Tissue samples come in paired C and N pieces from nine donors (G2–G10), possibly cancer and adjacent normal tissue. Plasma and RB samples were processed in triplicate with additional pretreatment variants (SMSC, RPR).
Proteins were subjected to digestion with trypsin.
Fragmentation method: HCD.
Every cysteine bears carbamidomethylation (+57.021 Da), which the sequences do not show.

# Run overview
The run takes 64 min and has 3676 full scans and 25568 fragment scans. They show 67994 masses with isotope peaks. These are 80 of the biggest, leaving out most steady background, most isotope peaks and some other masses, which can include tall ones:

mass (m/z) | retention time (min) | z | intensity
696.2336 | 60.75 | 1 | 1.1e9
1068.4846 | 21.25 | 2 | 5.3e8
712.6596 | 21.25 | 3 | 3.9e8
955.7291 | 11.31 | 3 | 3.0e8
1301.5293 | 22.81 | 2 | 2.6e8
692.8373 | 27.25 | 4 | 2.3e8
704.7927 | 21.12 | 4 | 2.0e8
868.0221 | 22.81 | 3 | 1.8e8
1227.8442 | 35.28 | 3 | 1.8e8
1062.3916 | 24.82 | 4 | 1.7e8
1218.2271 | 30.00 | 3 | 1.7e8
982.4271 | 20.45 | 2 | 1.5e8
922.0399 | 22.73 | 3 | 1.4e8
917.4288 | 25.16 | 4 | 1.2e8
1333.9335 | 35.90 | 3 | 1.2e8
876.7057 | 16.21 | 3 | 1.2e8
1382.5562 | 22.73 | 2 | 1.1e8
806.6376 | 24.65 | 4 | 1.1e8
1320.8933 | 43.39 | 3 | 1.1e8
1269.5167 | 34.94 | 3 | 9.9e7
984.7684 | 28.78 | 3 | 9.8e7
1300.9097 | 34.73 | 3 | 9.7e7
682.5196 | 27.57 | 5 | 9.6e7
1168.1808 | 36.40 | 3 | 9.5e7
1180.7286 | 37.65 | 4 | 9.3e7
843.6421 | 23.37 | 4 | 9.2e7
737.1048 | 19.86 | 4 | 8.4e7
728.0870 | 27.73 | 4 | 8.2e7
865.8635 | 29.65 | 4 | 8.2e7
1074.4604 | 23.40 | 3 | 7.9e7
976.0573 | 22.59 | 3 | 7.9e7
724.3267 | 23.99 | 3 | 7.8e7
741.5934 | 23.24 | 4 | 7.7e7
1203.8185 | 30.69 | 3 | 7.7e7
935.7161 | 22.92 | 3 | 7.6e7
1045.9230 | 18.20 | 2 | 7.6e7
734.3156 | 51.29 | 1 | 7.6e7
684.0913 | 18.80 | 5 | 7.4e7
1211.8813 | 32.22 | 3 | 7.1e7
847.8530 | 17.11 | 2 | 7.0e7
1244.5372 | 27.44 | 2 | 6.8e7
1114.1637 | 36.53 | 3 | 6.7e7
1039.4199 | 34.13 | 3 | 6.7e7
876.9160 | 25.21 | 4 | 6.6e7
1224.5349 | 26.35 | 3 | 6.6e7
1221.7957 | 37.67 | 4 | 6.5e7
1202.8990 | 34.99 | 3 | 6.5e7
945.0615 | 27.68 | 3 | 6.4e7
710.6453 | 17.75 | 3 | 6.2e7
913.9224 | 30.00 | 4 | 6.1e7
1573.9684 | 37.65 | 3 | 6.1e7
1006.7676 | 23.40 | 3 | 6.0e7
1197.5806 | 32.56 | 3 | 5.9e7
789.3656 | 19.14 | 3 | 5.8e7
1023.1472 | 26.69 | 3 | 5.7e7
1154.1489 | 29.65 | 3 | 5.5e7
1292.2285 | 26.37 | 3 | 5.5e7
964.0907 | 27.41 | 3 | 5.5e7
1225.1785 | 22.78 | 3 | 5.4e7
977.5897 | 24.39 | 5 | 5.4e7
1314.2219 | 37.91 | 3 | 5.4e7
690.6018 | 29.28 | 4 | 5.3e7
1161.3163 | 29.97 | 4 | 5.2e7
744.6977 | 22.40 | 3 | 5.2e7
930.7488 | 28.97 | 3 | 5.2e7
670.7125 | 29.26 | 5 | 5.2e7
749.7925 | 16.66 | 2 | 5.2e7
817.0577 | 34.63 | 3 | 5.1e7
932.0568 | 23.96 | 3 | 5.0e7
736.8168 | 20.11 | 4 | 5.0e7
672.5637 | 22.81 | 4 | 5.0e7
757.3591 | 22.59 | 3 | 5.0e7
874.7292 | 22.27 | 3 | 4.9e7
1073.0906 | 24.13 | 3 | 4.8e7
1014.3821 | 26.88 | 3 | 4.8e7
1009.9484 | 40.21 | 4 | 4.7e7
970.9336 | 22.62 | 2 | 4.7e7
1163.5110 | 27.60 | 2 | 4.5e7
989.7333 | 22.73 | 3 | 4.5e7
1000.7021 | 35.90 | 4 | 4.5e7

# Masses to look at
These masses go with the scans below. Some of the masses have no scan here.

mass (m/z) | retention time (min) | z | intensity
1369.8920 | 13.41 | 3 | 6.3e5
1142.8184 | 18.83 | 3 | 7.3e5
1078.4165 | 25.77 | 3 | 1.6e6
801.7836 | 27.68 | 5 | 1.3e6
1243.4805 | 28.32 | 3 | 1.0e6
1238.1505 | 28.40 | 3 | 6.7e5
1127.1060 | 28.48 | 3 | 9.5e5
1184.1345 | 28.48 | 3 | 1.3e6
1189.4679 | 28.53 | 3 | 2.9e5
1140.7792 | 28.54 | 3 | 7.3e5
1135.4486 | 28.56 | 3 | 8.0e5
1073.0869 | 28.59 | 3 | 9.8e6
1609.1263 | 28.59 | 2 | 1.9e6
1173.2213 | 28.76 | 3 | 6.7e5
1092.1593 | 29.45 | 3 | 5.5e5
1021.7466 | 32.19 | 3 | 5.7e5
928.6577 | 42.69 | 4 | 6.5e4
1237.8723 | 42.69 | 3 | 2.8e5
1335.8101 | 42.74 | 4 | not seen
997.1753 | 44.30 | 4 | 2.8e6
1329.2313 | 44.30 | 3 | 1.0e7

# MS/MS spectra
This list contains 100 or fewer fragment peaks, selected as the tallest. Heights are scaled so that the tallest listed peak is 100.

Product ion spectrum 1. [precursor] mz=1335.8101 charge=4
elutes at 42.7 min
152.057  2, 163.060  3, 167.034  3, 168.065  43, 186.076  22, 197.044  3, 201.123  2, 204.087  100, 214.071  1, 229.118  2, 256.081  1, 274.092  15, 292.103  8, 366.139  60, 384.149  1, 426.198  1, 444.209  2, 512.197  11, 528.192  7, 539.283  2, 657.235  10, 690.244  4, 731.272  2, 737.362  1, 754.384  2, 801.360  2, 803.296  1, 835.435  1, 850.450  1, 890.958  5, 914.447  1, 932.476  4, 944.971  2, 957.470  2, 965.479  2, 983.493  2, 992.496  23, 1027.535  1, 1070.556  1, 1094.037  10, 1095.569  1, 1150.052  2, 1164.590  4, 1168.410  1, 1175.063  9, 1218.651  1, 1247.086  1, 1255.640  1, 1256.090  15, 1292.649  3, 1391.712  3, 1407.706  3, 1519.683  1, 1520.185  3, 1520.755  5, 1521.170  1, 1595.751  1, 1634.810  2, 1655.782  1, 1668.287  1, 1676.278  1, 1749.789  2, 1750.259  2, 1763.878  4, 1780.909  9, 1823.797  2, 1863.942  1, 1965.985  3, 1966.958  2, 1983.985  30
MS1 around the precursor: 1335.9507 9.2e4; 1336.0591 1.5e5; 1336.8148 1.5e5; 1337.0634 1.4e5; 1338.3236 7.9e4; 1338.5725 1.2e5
First choice: DLQSLEDILHQVENK carrying about 3559 Da of N-glycan of unsettled composition, fairly high, 90%
Ions assigned: [(168.065, "HexNAc-2H2O oxonium"), (186.076, "HexNAc-H2O oxonium"), (201.123, "a(2)"), (204.087, "HexNAc oxonium"), (229.118, "b(2)"), (274.092, "NeuAc-H2O oxonium"), (292.103, "NeuAc oxonium"), (366.139, "HexHexNAc oxonium"), (426.198, "b(4)-H2O"), (444.209, "b(4)"), (512.197, "HexHexNAcFuc oxonium"), (528.192, "Hex2HexNAc oxonium"), (539.283, "b(5)-H2O"), (657.235, "HexHexNAcNeuAc oxonium"), (737.362, "y(6)-NH3"), (754.384, "y(6)"), (801.360, "b(7)"), (850.450, "y(7)-NH3"), (890.958, "Y0 2+"), (914.447, "b(8)"), (992.496, "Y1 2+"), (1027.535, "b(9)"), (1094.037, "Y2 2+"), (1095.569, "y(9)"), (1164.590, "b(10)"), (1175.063, "Y3 2+"), (1256.090, "Y4 2+"), (1292.649, "b(11)"), (1391.712, "b(12)"), (1407.706, "y(12)-NH3"), (1520.755, "b(13)"), (1634.810, "b(14)"), (1780.909, "Y0"), (1983.985, "Y1")]

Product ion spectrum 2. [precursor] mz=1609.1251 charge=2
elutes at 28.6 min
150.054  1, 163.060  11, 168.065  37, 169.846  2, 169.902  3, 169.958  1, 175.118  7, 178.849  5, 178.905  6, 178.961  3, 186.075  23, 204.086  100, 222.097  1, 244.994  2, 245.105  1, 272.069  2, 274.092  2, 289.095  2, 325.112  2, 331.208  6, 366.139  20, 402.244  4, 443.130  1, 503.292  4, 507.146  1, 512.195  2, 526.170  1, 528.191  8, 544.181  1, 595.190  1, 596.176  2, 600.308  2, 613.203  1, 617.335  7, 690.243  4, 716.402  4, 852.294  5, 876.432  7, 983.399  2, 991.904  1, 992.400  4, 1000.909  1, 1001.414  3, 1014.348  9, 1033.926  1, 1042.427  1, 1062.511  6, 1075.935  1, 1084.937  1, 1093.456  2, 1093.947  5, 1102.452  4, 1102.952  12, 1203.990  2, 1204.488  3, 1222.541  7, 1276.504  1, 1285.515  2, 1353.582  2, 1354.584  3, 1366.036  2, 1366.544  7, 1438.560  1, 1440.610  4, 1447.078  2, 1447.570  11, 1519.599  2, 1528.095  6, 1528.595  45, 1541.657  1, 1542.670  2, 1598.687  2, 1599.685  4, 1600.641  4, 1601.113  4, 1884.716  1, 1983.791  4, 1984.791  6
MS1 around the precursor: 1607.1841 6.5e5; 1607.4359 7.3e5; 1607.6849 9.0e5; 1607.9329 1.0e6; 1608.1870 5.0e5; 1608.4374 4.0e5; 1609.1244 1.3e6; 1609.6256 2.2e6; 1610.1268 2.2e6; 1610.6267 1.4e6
First choice: QCNGTSMCWCVNTAGVR with an N-glycan of about 1216 Da, composition not settled, fairly high, 90%
Ions assigned: [(168.065, "HexNAc-2H2O oxonium"), (175.118, "y(1)"), (186.075, "HexNAc-H2O oxonium"), (204.086, "HexNAc oxonium"), (272.069, "b(2)-NH3"), (289.095, "b(2)"), (331.208, "y(3)"), (366.139, "HexHexNAc oxonium"), (402.244, "y(4)"), (443.130, "b(4)-NH3"), (503.292, "y(5)"), (507.146, "internal CWC"), (528.191, "Hex2HexNAc oxonium"), (544.181, "b(5)-NH3"), (600.308, "y(6)-NH3"), (617.335, "y(6)"), (716.402, "y(7)"), (876.432, "y(8)"), (1000.909, "Y0 2+"), (1062.511, "y(9)"), (1102.452, "Y1 2+"), (1203.990, "Y2 2+"), (1204.488, "Y2 2+ iso1"), (1222.541, "y(10)"), (1353.582, "y(11)"), (1354.584, "y(11) iso1"), (1366.036, "Y4 2+"), (1440.610, "y(12)"), (1447.078, "Y5 2+"), (1541.657, "y(13)"), (1542.670, "y(13) iso1"), (1598.687, "y(14)"), (1599.685, "y(14) iso1")]

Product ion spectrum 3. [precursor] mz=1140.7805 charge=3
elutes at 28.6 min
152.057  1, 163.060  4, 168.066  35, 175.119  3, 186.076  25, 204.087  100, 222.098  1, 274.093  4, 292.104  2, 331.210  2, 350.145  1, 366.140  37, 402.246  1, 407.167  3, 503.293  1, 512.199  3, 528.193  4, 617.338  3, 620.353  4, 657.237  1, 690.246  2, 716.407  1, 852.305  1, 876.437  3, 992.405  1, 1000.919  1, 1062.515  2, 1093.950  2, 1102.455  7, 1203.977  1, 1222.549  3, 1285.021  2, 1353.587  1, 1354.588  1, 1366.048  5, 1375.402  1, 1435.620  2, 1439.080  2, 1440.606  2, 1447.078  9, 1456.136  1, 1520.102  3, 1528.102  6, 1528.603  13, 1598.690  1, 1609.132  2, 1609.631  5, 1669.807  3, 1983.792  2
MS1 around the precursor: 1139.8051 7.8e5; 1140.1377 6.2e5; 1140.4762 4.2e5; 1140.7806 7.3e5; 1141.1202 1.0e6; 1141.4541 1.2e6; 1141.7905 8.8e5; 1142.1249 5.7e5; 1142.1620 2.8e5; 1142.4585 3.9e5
First choice: QCNGTSMCWCVNTAGVR with an N-glycan of about 1420 Da, composition not settled, fairly high, 90%
Ions assigned: [(168.066, "HexNAc-2H2O oxonium"), (175.119, "y(1)"), (186.076, "HexNAc-H2O oxonium"), (204.087, "HexNAc oxonium"), (331.210, "y(3)"), (366.140, "HexHexNAc oxonium"), (402.246, "y(4)"), (503.293, "y(5)"), (528.193, "Hex2HexNAc oxonium"), (617.338, "y(6)"), (716.407, "y(7)"), (876.437, "y(8)"), (1000.919, "Y0 2+"), (1062.515, "y(9)"), (1102.455, "Y1 2+"), (1222.549, "y(10)"), (1285.021, "Y3 2+"), (1353.587, "y(11)"), (1354.588, "y(11) iso1"), (1366.048, "Y4 2+"), (1447.078, "Y5 2+"), (1598.690, "y(14)")]

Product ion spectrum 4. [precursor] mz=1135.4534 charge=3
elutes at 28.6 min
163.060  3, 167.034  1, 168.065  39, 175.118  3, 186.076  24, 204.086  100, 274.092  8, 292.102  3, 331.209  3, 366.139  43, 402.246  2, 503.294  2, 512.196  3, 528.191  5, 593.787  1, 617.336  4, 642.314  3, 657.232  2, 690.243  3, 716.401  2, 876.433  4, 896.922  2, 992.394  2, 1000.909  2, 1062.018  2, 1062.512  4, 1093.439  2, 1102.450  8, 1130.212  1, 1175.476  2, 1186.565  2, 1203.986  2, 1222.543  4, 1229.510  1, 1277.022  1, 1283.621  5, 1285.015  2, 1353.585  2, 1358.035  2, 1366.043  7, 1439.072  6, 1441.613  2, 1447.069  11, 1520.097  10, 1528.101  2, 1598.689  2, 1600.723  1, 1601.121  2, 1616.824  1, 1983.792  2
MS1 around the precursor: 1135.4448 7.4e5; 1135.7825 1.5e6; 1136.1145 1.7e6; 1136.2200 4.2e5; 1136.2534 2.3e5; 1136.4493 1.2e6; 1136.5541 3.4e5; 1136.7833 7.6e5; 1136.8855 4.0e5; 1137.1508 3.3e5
First choice: QCNGTSMCWCVNTAGVR plus an N-glycan near 1404 Da; its composition is open, fairly high, 90%
Ions assigned: [(168.065, "HexNAc-2H2O oxonium"), (175.118, "y(1)"), (186.076, "HexNAc-H2O oxonium"), (204.086, "HexNAc oxonium"), (331.209, "y(3)"), (366.139, "HexHexNAc oxonium"), (402.246, "y(4)"), (503.294, "y(5)"), (512.196, "HexHexNAcFuc oxonium"), (528.191, "Hex2HexNAc oxonium"), (617.336, "y(6)"), (716.401, "y(7)"), (876.433, "y(8)"), (1000.909, "Y0 2+"), (1062.512, "y(9)"), (1102.450, "Y1 2+"), (1175.476, "Y1+Fuc 2+"), (1203.986, "Y2 2+"), (1222.543, "y(10)"), (1277.022, "Y2+Fuc 2+"), (1285.015, "Y3 2+"), (1353.585, "y(11)"), (1366.043, "Y4 2+"), (1447.069, "Y5 2+"), (1598.689, "y(14)")]

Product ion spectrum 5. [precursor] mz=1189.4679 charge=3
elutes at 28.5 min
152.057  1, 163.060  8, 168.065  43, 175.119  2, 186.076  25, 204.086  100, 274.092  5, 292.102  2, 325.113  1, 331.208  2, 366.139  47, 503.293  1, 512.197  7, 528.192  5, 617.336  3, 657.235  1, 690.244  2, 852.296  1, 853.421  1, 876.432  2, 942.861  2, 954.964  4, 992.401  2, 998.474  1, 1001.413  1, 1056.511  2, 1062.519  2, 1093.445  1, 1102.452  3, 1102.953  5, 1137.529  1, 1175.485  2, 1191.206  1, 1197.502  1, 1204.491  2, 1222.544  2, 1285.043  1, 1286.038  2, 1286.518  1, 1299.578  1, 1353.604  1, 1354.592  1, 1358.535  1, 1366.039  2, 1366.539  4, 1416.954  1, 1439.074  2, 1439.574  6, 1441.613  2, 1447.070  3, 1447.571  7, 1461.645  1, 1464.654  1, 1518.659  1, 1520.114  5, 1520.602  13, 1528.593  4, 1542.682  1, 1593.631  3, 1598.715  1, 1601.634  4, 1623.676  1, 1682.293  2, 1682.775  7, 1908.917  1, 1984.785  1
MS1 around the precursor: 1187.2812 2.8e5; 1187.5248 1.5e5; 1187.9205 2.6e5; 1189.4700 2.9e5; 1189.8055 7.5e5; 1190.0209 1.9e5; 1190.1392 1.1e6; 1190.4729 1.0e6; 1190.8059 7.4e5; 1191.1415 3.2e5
First choice: QCNGTSMCWCVNTAGVR carrying about 1566 Da of N-glycan of unsettled composition, fairly high, 90%
Ions assigned: [(168.065, "HexNAc-2H2O oxonium"), (175.119, "y(1)"), (186.076, "HexNAc-H2O oxonium"), (204.086, "HexNAc oxonium"), (331.208, "y(3)"), (366.139, "HexHexNAc oxonium"), (503.293, "y(5)"), (512.197, "HexHexNAcFuc oxonium"), (528.192, "Hex2HexNAc oxonium"), (617.336, "y(6)"), (876.432, "y(8)"), (1062.519, "y(9)"), (1102.452, "Y1 2+"), (1102.953, "Y1 2+ iso1"), (1175.485, "Y1+Fuc 2+"), (1222.544, "y(10)"), (1366.039, "Y4 2+"), (1366.539, "Y4 2+ iso1"), (1447.070, "Y5 2+"), (1447.571, "Y5 2+ iso1")]

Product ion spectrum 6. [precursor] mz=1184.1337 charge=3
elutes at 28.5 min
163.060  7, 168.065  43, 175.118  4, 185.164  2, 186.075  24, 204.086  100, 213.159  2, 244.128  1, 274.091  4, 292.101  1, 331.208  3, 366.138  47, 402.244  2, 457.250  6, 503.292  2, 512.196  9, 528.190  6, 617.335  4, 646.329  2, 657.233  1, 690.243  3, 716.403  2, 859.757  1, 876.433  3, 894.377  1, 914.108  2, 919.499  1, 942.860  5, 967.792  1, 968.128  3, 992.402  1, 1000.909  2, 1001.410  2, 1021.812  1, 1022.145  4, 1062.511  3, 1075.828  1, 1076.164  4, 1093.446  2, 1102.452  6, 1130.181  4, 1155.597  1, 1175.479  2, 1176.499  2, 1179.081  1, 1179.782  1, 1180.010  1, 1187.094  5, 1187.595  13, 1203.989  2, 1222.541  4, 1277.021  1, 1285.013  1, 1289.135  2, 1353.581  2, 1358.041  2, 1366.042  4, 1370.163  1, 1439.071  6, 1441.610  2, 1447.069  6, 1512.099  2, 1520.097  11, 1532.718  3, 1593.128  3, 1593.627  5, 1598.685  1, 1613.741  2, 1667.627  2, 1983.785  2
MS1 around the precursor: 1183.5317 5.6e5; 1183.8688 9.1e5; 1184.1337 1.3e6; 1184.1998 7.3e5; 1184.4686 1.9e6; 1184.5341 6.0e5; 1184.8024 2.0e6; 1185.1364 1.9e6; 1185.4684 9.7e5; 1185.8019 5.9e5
First choice: QCNGTSMCWCVNTAGVR, glycosylated (about 1550 Da of glycan, composition uncertain), fairly high, 90%
Ions assigned: [(168.065, "HexNAc-2H2O oxonium"), (175.118, "y(1)"), (186.075, "HexNAc-H2O oxonium"), (204.086, "HexNAc oxonium"), (331.208, "y(3)"), (366.138, "HexHexNAc oxonium"), (402.244, "y(4)"), (503.292, "y(5)"), (512.196, "HexHexNAcFuc oxonium"), (528.190, "Hex2HexNAc oxonium"), (617.335, "y(6)"), (716.403, "y(7)"), (876.433, "y(8)"), (1000.909, "Y0 2+"), (1001.410, "Y0 2+ iso1"), (1062.511, "y(9)"), (1102.452, "Y1 2+"), (1175.479, "Y1+Fuc 2+"), (1203.989, "Y2 2+"), (1222.541, "y(10)"), (1277.021, "Y2+Fuc 2+"), (1285.013, "Y3 2+"), (1353.581, "y(11)"), (1366.042, "Y4 2+"), (1447.069, "Y5 2+"), (1598.685, "y(14)")]

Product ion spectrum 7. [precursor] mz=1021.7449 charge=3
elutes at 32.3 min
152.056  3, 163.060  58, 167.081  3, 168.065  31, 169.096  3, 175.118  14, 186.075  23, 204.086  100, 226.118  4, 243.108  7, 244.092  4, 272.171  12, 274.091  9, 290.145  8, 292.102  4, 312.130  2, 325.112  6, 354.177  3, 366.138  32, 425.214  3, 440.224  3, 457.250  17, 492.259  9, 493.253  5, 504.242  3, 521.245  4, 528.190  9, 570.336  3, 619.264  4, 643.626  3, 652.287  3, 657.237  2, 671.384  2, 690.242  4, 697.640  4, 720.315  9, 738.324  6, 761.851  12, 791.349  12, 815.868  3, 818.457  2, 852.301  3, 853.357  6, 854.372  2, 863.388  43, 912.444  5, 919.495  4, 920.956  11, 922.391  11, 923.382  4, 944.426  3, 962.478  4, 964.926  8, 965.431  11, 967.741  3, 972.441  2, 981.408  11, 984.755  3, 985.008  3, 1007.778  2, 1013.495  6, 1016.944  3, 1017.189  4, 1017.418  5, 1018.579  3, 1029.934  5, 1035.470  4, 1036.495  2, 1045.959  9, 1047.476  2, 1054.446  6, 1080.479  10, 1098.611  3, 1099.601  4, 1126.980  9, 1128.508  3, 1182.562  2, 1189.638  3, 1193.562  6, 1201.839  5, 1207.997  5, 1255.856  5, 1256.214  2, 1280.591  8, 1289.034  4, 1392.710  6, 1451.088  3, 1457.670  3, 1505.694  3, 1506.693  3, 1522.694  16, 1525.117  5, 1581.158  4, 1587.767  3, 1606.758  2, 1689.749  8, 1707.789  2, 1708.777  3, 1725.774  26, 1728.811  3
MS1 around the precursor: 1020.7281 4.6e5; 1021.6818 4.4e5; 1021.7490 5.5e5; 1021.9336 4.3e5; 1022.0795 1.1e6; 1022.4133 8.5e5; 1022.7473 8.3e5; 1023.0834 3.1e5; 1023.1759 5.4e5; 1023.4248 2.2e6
First choice: NQSLVQDMDSMVR carrying about 1541 Da of N-glycan of unsettled composition, fairly high, 90%
Ions assigned: [(168.065, "HexNAc-2H2O oxonium"), (175.118, "y(1)"), (186.075, "HexNAc-H2O oxonium"), (204.086, "HexNAc oxonium"), (243.108, "b(2)"), (244.092, "internal QD"), (312.130, "b(3)-H2O"), (366.138, "HexHexNAc oxonium"), (425.214, "b(4)-H2O"), (492.259, "y(4)"), (528.190, "Hex2HexNAc oxonium"), (643.626, "Y2 3+"), (697.640, "Y3 3+"), (720.315, "y(6)-H2O"), (738.324, "y(6)"), (761.851, "Y0 2+"), (853.357, "y(7)"), (863.388, "Y1 2+"), (964.926, "Y2 2+"), (965.431, "Y2 2+ iso1"), (981.408, "y(8)"), (1045.959, "Y3 2+"), (1080.479, "y(9)"), (1126.980, "Y4 2+"), (1193.562, "y(10)"), (1207.997, "Y5 2+"), (1280.591, "y(11)"), (1522.694, "Y0"), (1725.774, "Y1")]

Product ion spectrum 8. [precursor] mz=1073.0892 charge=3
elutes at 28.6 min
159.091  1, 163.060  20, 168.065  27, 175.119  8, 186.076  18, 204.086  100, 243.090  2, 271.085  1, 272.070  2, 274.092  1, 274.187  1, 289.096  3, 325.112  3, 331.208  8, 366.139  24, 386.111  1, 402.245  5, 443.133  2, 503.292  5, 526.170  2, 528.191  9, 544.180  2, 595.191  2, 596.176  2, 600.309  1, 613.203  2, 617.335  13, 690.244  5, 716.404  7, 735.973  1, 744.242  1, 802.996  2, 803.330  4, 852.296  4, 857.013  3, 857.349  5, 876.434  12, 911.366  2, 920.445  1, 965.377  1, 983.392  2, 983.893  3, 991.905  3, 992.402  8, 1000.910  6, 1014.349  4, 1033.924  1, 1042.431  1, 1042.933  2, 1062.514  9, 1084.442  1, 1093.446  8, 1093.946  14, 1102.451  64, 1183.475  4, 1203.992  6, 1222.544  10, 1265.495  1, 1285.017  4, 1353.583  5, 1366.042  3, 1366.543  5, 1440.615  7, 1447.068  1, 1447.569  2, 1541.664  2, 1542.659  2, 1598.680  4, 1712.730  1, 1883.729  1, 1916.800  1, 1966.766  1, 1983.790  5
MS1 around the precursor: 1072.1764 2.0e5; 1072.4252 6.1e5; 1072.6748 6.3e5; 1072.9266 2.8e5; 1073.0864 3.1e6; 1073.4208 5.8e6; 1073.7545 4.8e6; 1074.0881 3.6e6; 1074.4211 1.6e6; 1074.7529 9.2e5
First choice: QCN[+1216.4229]GTSMCWCVNTAGVR, fairly high, 90%
Ions assigned: [(159.091, "W immonium"), (168.065, "HexNAc-2H2O oxonium"), (175.119, "y(1)"), (186.076, "HexNAc-H2O oxonium"), (204.086, "HexNAc oxonium"), (271.085, "b(2)-H2O"), (272.070, "b(2)-NH3"), (274.187, "y(2)"), (289.096, "b(2)"), (331.208, "y(3)"), (366.139, "HexHexNAc oxonium"), (386.111, "b(3)-NH3"), (402.245, "y(4)"), (443.133, "b(4)-NH3"), (503.292, "y(5)"), (528.191, "Hex2HexNAc oxonium"), (544.180, "b(5)-NH3"), (600.309, "y(6)-NH3"), (617.335, "y(6)"), (716.404, "y(7)"), (802.996, "Y2 3+"), (803.330, "Y2 3+ iso1"), (857.013, "Y3 3+"), (857.349, "Y3 3+ iso1"), (876.434, "y(8)"), (1000.910, "Y0 2+"), (1062.514, "y(9)"), (1102.451, "Y1 2+"), (1203.992, "Y2 2+"), (1222.544, "y(10)"), (1285.017, "Y3 2+"), (1353.583, "y(11)"), (1366.042, "Y4 2+"), (1366.543, "Y4 2+ iso1"), (1440.615, "y(12)"), (1447.068, "Y5 2+"), (1447.569, "Y5 2+ iso1"), (1541.664, "y(13)"), (1542.659, "y(13) iso1"), (1598.680, "y(14)"), (1712.730, "y(15)")]

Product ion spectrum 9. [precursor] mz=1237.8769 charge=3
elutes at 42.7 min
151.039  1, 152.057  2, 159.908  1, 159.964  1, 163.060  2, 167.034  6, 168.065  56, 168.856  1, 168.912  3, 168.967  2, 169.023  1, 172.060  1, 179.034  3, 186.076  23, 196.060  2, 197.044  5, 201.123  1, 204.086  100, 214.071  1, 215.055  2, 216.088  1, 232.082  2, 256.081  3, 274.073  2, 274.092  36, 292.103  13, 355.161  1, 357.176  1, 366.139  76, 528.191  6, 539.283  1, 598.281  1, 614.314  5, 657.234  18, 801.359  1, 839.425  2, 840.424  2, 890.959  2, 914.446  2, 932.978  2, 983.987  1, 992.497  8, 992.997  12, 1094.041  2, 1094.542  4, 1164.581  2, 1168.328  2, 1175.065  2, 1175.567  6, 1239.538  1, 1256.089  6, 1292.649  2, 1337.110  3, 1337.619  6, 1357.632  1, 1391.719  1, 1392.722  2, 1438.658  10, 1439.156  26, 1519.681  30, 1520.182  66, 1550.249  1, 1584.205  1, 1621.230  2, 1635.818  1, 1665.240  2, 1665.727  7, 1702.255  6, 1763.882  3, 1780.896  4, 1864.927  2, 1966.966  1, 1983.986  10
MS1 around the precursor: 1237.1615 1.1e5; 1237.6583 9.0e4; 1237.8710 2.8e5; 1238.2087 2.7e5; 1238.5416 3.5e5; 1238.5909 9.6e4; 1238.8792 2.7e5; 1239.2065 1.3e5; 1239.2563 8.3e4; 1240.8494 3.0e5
First choice: DLQSLEDILHQVENK, glycosylated (about 1931 Da of glycan, composition uncertain), fairly high, 90%
Ions assigned: [(168.065, "HexNAc-2H2O oxonium"), (186.076, "HexNAc-H2O oxonium"), (201.123, "a(2)"), (204.086, "HexNAc oxonium"), (357.176, "b(3)"), (366.139, "HexHexNAc oxonium"), (528.191, "Hex2HexNAc oxonium"), (539.283, "b(5)-H2O"), (801.359, "b(7)"), (890.959, "Y0 2+"), (914.446, "b(8)"), (992.497, "Y1 2+"), (992.997, "Y1 2+ iso1"), (1094.041, "Y2 2+"), (1094.542, "Y2 2+ iso1"), (1164.581, "b(10)"), (1175.065, "Y3 2+"), (1175.567, "Y3 2+ iso1"), (1256.089, "Y4 2+"), (1292.649, "b(11)"), (1337.110, "Y5 2+"), (1337.619, "Y5 2+ iso1"), (1391.719, "b(12)"), (1392.722, "b(12) iso1"), (1780.896, "Y0"), (1983.986, "Y1")]

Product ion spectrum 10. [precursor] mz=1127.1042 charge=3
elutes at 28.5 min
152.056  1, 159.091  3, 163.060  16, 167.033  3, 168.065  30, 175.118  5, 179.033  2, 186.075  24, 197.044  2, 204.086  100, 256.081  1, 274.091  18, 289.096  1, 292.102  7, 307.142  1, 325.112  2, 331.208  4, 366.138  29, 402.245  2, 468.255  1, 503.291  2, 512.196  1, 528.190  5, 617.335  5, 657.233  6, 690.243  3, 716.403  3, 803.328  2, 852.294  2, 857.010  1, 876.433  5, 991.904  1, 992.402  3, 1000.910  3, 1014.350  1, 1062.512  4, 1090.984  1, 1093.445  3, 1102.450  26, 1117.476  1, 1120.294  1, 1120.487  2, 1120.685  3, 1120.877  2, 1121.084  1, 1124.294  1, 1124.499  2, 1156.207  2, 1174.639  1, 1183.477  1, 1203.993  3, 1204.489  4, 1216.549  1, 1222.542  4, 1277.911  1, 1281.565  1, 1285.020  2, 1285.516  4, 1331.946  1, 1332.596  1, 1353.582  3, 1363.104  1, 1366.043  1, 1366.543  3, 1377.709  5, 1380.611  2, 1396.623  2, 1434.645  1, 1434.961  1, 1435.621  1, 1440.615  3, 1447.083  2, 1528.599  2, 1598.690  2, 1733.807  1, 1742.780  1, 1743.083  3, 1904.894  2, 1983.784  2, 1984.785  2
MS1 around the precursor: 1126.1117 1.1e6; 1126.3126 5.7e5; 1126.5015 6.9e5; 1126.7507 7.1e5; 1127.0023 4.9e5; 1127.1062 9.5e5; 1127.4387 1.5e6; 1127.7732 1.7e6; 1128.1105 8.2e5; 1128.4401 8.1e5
First choice: QCNGTSMCWCVNTAGVR, glycosylated (about 1378 Da of glycan, composition uncertain), fairly high, 90%
Ions assigned: [(159.091, "W immonium"), (168.065, "HexNAc-2H2O oxonium"), (175.118, "y(1)"), (186.075, "HexNAc-H2O oxonium"), (204.086, "HexNAc oxonium"), (289.096, "b(2)"), (331.208, "y(3)"), (366.138, "HexHexNAc oxonium"), (402.245, "y(4)"), (503.291, "y(5)"), (528.190, "Hex2HexNAc oxonium"), (617.335, "y(6)"), (716.403, "y(7)"), (857.010, "Y3 3+"), (876.433, "y(8)"), (1000.910, "Y0 2+"), (1062.512, "y(9)"), (1102.450, "Y1 2+"), (1203.993, "Y2 2+"), (1204.489, "Y2 2+ iso1"), (1222.542, "y(10)"), (1285.020, "Y3 2+"), (1285.516, "Y3 2+ iso1"), (1353.582, "y(11)"), (1366.043, "Y4 2+"), (1366.543, "Y4 2+ iso1"), (1440.615, "y(12)"), (1598.690, "y(14)")]

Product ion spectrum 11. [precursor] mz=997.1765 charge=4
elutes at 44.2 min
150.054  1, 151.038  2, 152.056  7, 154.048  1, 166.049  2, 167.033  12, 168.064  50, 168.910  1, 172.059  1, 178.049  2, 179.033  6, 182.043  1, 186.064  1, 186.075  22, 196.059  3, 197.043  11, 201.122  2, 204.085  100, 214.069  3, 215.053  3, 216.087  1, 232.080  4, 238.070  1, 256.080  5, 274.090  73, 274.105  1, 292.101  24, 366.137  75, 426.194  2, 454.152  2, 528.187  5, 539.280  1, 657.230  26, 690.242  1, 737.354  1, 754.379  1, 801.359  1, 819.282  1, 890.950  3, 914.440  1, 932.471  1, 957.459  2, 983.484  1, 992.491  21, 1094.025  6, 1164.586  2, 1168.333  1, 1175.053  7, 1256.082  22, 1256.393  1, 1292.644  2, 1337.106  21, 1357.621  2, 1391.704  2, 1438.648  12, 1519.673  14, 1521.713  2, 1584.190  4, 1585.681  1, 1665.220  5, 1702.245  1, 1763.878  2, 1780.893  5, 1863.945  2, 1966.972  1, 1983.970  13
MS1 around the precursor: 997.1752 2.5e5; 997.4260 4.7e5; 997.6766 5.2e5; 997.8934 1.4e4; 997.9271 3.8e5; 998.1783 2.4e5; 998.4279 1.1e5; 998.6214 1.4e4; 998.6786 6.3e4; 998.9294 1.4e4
First choice: DLQSLEDILHQVEN[+2204.7724]K, fairly high, 90%
Ions assigned: [(168.064, "HexNAc-2H2O oxonium"), (186.075, "HexNAc-H2O oxonium"), (201.122, "a(2)"), (204.085, "HexNAc oxonium"), (274.090, "NeuAc-H2O oxonium"), (292.101, "NeuAc oxonium"), (366.137, "HexHexNAc oxonium"), (426.194, "b(4)-H2O"), (528.187, "Hex2HexNAc oxonium"), (539.280, "b(5)-H2O"), (657.230, "HexHexNAcNeuAc oxonium"), (737.354, "y(6)-NH3"), (754.379, "y(6)"), (801.359, "b(7)"), (890.950, "Y0 2+"), (914.440, "b(8)"), (992.491, "Y1 2+"), (1094.025, "Y2 2+"), (1164.586, "b(10)"), (1175.053, "Y3 2+"), (1256.082, "Y4 2+"), (1292.644, "b(11)"), (1337.106, "Y5 2+"), (1391.704, "b(12)"), (1780.893, "Y0"), (1983.970, "Y1")]

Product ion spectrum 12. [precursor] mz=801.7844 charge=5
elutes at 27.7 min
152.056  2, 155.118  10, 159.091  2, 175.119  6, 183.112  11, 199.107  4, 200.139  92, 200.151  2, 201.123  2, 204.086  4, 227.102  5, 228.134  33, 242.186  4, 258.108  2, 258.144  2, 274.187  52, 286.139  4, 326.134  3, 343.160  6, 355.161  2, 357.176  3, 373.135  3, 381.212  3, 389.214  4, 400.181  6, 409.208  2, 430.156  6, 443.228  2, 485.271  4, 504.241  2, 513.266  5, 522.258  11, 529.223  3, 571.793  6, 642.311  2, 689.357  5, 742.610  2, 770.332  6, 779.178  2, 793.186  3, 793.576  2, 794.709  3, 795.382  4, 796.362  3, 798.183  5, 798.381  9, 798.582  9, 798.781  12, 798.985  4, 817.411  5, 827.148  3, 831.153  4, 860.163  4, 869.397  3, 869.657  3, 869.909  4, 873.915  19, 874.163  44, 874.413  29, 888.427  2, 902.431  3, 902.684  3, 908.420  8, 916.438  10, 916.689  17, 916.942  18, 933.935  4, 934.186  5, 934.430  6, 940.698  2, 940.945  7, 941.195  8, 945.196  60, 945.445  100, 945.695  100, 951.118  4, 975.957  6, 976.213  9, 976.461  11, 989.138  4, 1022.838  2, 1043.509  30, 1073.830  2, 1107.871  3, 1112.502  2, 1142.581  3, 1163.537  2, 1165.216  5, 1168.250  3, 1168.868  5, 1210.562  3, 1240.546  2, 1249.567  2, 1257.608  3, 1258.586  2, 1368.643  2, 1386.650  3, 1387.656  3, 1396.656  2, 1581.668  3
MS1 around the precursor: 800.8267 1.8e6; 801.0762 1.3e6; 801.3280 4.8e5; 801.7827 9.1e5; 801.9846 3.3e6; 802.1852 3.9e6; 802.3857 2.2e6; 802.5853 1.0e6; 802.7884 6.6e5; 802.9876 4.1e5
First choice: NIDGIGDQEVIKPEN[+0.9840]GEHQDSTLKEDVPEQGKDDVR, medium, 80%; NIDGIGDQEVIKPENGEHQ[+0.9840]DSTLKEDVPEQGKDDVR, very low, 5%
Too few site-determining ions to place the modification firmly.
Ions assigned, assuming the first: [(175.119, "y(1)"), (200.139, "a(2)"), (228.134, "b(2)"), (274.187, "y(2)"), (286.139, "internal IDG"), (326.134, "b(3)-NH3"), (343.160, "b(3)"), (355.161, "internal PEQ"), (357.176, "internal QEV"), (373.135, "internal DQE"), (389.214, "y(3)"), (400.181, "b(4)"), (409.208, "y(7) 2+"), (430.156, "internal GDQE"), (485.271, "a(5)"), (504.241, "y(4)"), (513.266, "b(5)"), (522.258, "y(9) 2+"), (571.793, "y(10) 2+"), (689.357, "y(6)"), (794.709, "y(21) 3+"), (798.183, "parent-H2O 5+"), (798.381, "parent-NH3 5+"), (798.582, "parent-NH3 5+ iso1"), (798.781, "parent-NH3 5+ iso2"), (798.985, "parent-NH3 5+ iso3"), (817.411, "y(7)"), (908.420, "y(24) 3+"), (951.118, "y(25) 3+"), (1043.509, "y(9)"), (1142.581, "y(10)"), (1257.608, "y(11)"), (1368.643, "y(12)-H2O"), (1386.650, "y(12)"), (1387.656, "y(12) iso1")]

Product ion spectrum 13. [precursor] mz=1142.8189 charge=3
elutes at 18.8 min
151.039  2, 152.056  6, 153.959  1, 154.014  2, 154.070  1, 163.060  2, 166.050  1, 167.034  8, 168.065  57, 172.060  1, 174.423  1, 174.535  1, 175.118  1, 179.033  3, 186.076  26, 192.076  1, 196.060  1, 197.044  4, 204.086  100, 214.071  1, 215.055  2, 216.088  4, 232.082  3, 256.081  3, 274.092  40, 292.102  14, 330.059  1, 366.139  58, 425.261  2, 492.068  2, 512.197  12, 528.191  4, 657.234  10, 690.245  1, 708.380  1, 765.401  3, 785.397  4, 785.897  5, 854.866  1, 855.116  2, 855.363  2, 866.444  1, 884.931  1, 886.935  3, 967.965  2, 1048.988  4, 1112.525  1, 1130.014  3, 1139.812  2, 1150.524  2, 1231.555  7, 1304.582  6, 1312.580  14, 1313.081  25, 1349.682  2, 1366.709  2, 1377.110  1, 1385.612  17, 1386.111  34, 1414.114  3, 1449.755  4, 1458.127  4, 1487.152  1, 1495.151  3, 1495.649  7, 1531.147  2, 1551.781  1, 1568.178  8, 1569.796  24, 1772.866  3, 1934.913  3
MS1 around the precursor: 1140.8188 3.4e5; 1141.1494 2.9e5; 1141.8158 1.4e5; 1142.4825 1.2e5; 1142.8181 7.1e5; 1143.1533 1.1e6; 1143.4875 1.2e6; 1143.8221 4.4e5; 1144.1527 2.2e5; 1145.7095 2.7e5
First choice: VVN[+2059.7349]STTGPGEHLR, fairly high, 90%
Ions assigned: [(168.065, "HexNAc-2H2O oxonium"), (175.118, "y(1)"), (186.076, "HexNAc-H2O oxonium"), (204.086, "HexNAc oxonium"), (274.092, "NeuAc-H2O oxonium"), (292.102, "NeuAc oxonium"), (366.139, "HexHexNAc oxonium"), (425.261, "y(3)"), (512.197, "HexHexNAcFuc oxonium"), (528.191, "Hex2HexNAc oxonium"), (657.234, "HexHexNAcNeuAc oxonium"), (708.380, "y(6)"), (765.401, "y(7)"), (785.397, "Y1 2+"), (785.897, "Y1 2+ iso1"), (866.444, "y(8)"), (886.935, "Y2 2+"), (967.965, "Y3 2+"), (1048.988, "Y4 2+"), (1130.014, "Y5 2+"), (1366.709, "Y0"), (1569.796, "Y1"), (1772.866, "Y2"), (1934.913, "Y3")]

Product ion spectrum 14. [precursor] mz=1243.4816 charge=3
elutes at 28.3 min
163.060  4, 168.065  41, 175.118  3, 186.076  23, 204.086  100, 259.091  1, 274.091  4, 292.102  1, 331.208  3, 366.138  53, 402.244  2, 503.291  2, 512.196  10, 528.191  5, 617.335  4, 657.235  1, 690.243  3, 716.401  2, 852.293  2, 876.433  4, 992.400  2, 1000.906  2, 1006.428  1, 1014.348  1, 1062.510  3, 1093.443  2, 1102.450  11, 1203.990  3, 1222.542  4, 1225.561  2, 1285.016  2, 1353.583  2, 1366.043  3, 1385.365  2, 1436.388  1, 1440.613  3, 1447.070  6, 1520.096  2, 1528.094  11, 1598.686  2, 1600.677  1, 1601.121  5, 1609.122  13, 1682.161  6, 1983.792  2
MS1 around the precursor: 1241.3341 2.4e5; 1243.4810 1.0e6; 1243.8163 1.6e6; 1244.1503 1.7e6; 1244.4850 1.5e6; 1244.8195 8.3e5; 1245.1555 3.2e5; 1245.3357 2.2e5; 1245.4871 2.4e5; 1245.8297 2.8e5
First choice: QCNGTSMCWCVNTAGVR carrying about 1728 Da of N-glycan of unsettled composition, fairly high, 90%
Ions assigned: [(168.065, "HexNAc-2H2O oxonium"), (175.118, "y(1)"), (186.076, "HexNAc-H2O oxonium"), (204.086, "HexNAc oxonium"), (331.208, "y(3)"), (366.138, "HexHexNAc oxonium"), (402.244, "y(4)"), (503.291, "y(5)"), (512.196, "HexHexNAcFuc oxonium"), (528.191, "Hex2HexNAc oxonium"), (617.335, "y(6)"), (716.401, "y(7)"), (876.433, "y(8)"), (1000.906, "Y0 2+"), (1062.510, "y(9)"), (1102.450, "Y1 2+"), (1203.990, "Y2 2+"), (1222.542, "y(10)"), (1285.016, "Y3 2+"), (1353.583, "y(11)"), (1366.043, "Y4 2+"), (1440.613, "y(12)"), (1447.070, "Y5 2+"), (1598.686, "y(14)")]

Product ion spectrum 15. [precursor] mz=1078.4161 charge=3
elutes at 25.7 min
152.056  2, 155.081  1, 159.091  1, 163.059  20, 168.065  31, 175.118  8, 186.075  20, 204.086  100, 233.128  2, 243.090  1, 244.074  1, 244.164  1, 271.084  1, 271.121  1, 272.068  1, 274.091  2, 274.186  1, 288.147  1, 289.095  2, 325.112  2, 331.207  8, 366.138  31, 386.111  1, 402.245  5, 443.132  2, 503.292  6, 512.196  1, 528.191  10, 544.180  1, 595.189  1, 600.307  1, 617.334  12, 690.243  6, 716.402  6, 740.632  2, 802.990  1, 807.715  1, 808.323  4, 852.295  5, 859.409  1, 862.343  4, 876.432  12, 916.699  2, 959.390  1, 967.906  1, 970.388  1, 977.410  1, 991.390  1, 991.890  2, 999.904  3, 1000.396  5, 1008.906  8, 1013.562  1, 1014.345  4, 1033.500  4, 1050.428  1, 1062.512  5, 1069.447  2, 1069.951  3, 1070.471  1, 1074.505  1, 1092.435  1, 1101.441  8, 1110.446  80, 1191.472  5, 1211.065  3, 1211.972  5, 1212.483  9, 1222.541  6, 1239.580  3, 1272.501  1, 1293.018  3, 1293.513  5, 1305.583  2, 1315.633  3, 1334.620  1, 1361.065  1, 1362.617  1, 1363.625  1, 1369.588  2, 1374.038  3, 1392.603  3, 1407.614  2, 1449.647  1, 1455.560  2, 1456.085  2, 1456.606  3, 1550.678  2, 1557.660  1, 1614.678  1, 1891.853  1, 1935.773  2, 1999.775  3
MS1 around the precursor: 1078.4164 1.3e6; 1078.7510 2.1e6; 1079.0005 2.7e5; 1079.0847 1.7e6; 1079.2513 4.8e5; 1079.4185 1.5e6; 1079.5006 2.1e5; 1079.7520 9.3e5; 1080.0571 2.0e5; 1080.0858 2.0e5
First choice: QCNGTSM[+15.9949]CWCVNTAGVR plus an N-glycan near 1216 Da; its composition is open, fairly high, 90%
Ions assigned: [(159.091, "W immonium"), (168.065, "HexNAc-2H2O oxonium"), (175.118, "y(1)"), (186.075, "HexNAc-H2O oxonium"), (204.086, "HexNAc oxonium"), (271.084, "b(2)-H2O"), (272.068, "b(2)-NH3"), (274.186, "y(2)"), (289.095, "b(2)"), (331.207, "y(3)"), (366.138, "HexHexNAc oxonium"), (386.111, "b(3)-NH3"), (402.245, "y(4)"), (443.132, "b(4)-NH3"), (503.292, "y(5)"), (528.191, "Hex2HexNAc oxonium"), (544.180, "b(5)-NH3"), (600.307, "y(6)-NH3"), (617.334, "y(6)"), (716.402, "y(7)"), (740.632, "Y1 3+"), (808.323, "Y2 3+"), (859.409, "y(8)-NH3"), (862.343, "Y3 3+"), (876.432, "y(8)"), (1008.906, "Y0 2+"), (1062.512, "y(9)"), (1110.446, "Y1 2+"), (1222.541, "y(10)"), (1293.018, "Y3 2+"), (1293.513, "Y3 2+ iso1"), (1305.583, "y(11)-CH4SO"), (1369.588, "y(11)"), (1374.038, "Y4 2+"), (1392.603, "y(12)-CH4SO"), (1456.606, "y(12)"), (1550.678, "y(14)-CH4SO"), (1557.660, "y(13)"), (1614.678, "y(14)")]

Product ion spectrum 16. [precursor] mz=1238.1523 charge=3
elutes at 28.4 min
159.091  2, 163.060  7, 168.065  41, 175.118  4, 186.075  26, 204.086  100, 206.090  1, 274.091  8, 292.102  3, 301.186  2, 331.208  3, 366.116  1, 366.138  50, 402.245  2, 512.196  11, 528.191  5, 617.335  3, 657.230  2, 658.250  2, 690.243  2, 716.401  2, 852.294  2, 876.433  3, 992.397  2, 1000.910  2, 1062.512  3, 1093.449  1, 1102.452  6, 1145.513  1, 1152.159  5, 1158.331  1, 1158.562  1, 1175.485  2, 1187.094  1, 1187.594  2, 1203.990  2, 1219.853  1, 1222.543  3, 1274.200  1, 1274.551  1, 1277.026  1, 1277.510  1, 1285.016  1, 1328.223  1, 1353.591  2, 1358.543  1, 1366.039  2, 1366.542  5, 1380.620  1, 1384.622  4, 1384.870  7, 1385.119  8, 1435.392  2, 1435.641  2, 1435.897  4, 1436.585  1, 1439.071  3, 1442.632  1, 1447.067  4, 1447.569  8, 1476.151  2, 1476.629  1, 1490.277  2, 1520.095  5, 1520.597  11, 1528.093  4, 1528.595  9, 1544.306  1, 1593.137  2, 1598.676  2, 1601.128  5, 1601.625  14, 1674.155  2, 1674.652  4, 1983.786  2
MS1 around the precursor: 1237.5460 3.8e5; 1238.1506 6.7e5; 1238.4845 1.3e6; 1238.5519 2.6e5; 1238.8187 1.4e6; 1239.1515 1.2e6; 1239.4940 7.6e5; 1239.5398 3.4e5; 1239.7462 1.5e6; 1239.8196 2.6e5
First choice: QCNGTSMCWCVNTAGVR plus an N-glycan near 1712 Da; its composition is open, fairly high, 90%
Ions assigned: [(159.091, "W immonium"), (168.065, "HexNAc-2H2O oxonium"), (175.118, "y(1)"), (186.075, "HexNAc-H2O oxonium"), (204.086, "HexNAc oxonium"), (331.208, "y(3)"), (366.138, "HexHexNAc oxonium"), (402.245, "y(4)"), (512.196, "HexHexNAcFuc oxonium"), (528.191, "Hex2HexNAc oxonium"), (617.335, "y(6)"), (716.401, "y(7)"), (876.433, "y(8)"), (1000.910, "Y0 2+"), (1062.512, "y(9)"), (1102.452, "Y1 2+"), (1175.485, "Y1+Fuc 2+"), (1203.990, "Y2 2+"), (1222.543, "y(10)"), (1277.026, "Y2+Fuc 2+"), (1285.016, "Y3 2+"), (1353.591, "y(11)"), (1366.039, "Y4 2+"), (1366.542, "Y4 2+ iso1"), (1447.067, "Y5 2+"), (1447.569, "Y5 2+ iso1"), (1598.676, "y(14)")]

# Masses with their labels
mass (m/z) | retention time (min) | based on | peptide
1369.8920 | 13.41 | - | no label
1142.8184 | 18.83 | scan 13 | VVN[+2059.7349]STTGPGEHLR
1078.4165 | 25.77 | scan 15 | QCNGTSM[+15.9949]CWCVNTAGVR with an N-glycan of about 1216 Da, composition not settled
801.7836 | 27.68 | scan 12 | NIDGIGDQEVIKPEN[+0.9840]GEHQDSTLKEDVPEQGKDDVR (site uncertain)
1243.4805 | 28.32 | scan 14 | QCNGTSMCWCVNTAGVR plus an N-glycan near 1728 Da; its composition is open
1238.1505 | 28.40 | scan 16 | QCNGTSMCWCVNTAGVR carrying about 1712 Da of N-glycan of unsettled composition
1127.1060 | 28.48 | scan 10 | QCNGTSMCWCVNTAGVR with an N-glycan of about 1378 Da, composition not settled
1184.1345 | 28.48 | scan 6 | QCNGTSMCWCVNTAGVR with an N-glycan of about 1550 Da, composition not settled
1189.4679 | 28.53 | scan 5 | QCNGTSMCWCVNTAGVR with an N-glycan of about 1566 Da, composition not settled
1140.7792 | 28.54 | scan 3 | QCNGTSMCWCVNTAGVR plus an N-glycan near 1420 Da; its composition is open
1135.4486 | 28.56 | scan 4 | QCNGTSMCWCVNTAGVR with an N-glycan of about 1404 Da, composition not settled
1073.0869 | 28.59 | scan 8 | QCN[+1216.4229]GTSMCWCVNTAGVR
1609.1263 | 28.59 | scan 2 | QCNGTSMCWCVNTAGVR with an N-glycan of about 1216 Da, composition not settled
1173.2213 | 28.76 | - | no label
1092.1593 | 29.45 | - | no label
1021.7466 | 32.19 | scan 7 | NQSLVQDMDSMVR with an N-glycan of about 1541 Da, composition not settled
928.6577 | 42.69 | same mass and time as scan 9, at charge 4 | DLQSLEDILHQVENK plus an N-glycan near 1931 Da; its composition is open
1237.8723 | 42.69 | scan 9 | DLQSLEDILHQVENK, glycosylated (about 1931 Da of glycan, composition uncertain)
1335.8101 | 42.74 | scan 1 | DLQSLEDILHQVENK plus an N-glycan near 3559 Da; its composition is open
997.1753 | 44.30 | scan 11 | DLQSLEDILHQVEN[+2204.7724]K
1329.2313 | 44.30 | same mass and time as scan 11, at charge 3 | DLQSLEDILHQVEN[+2204.7724]K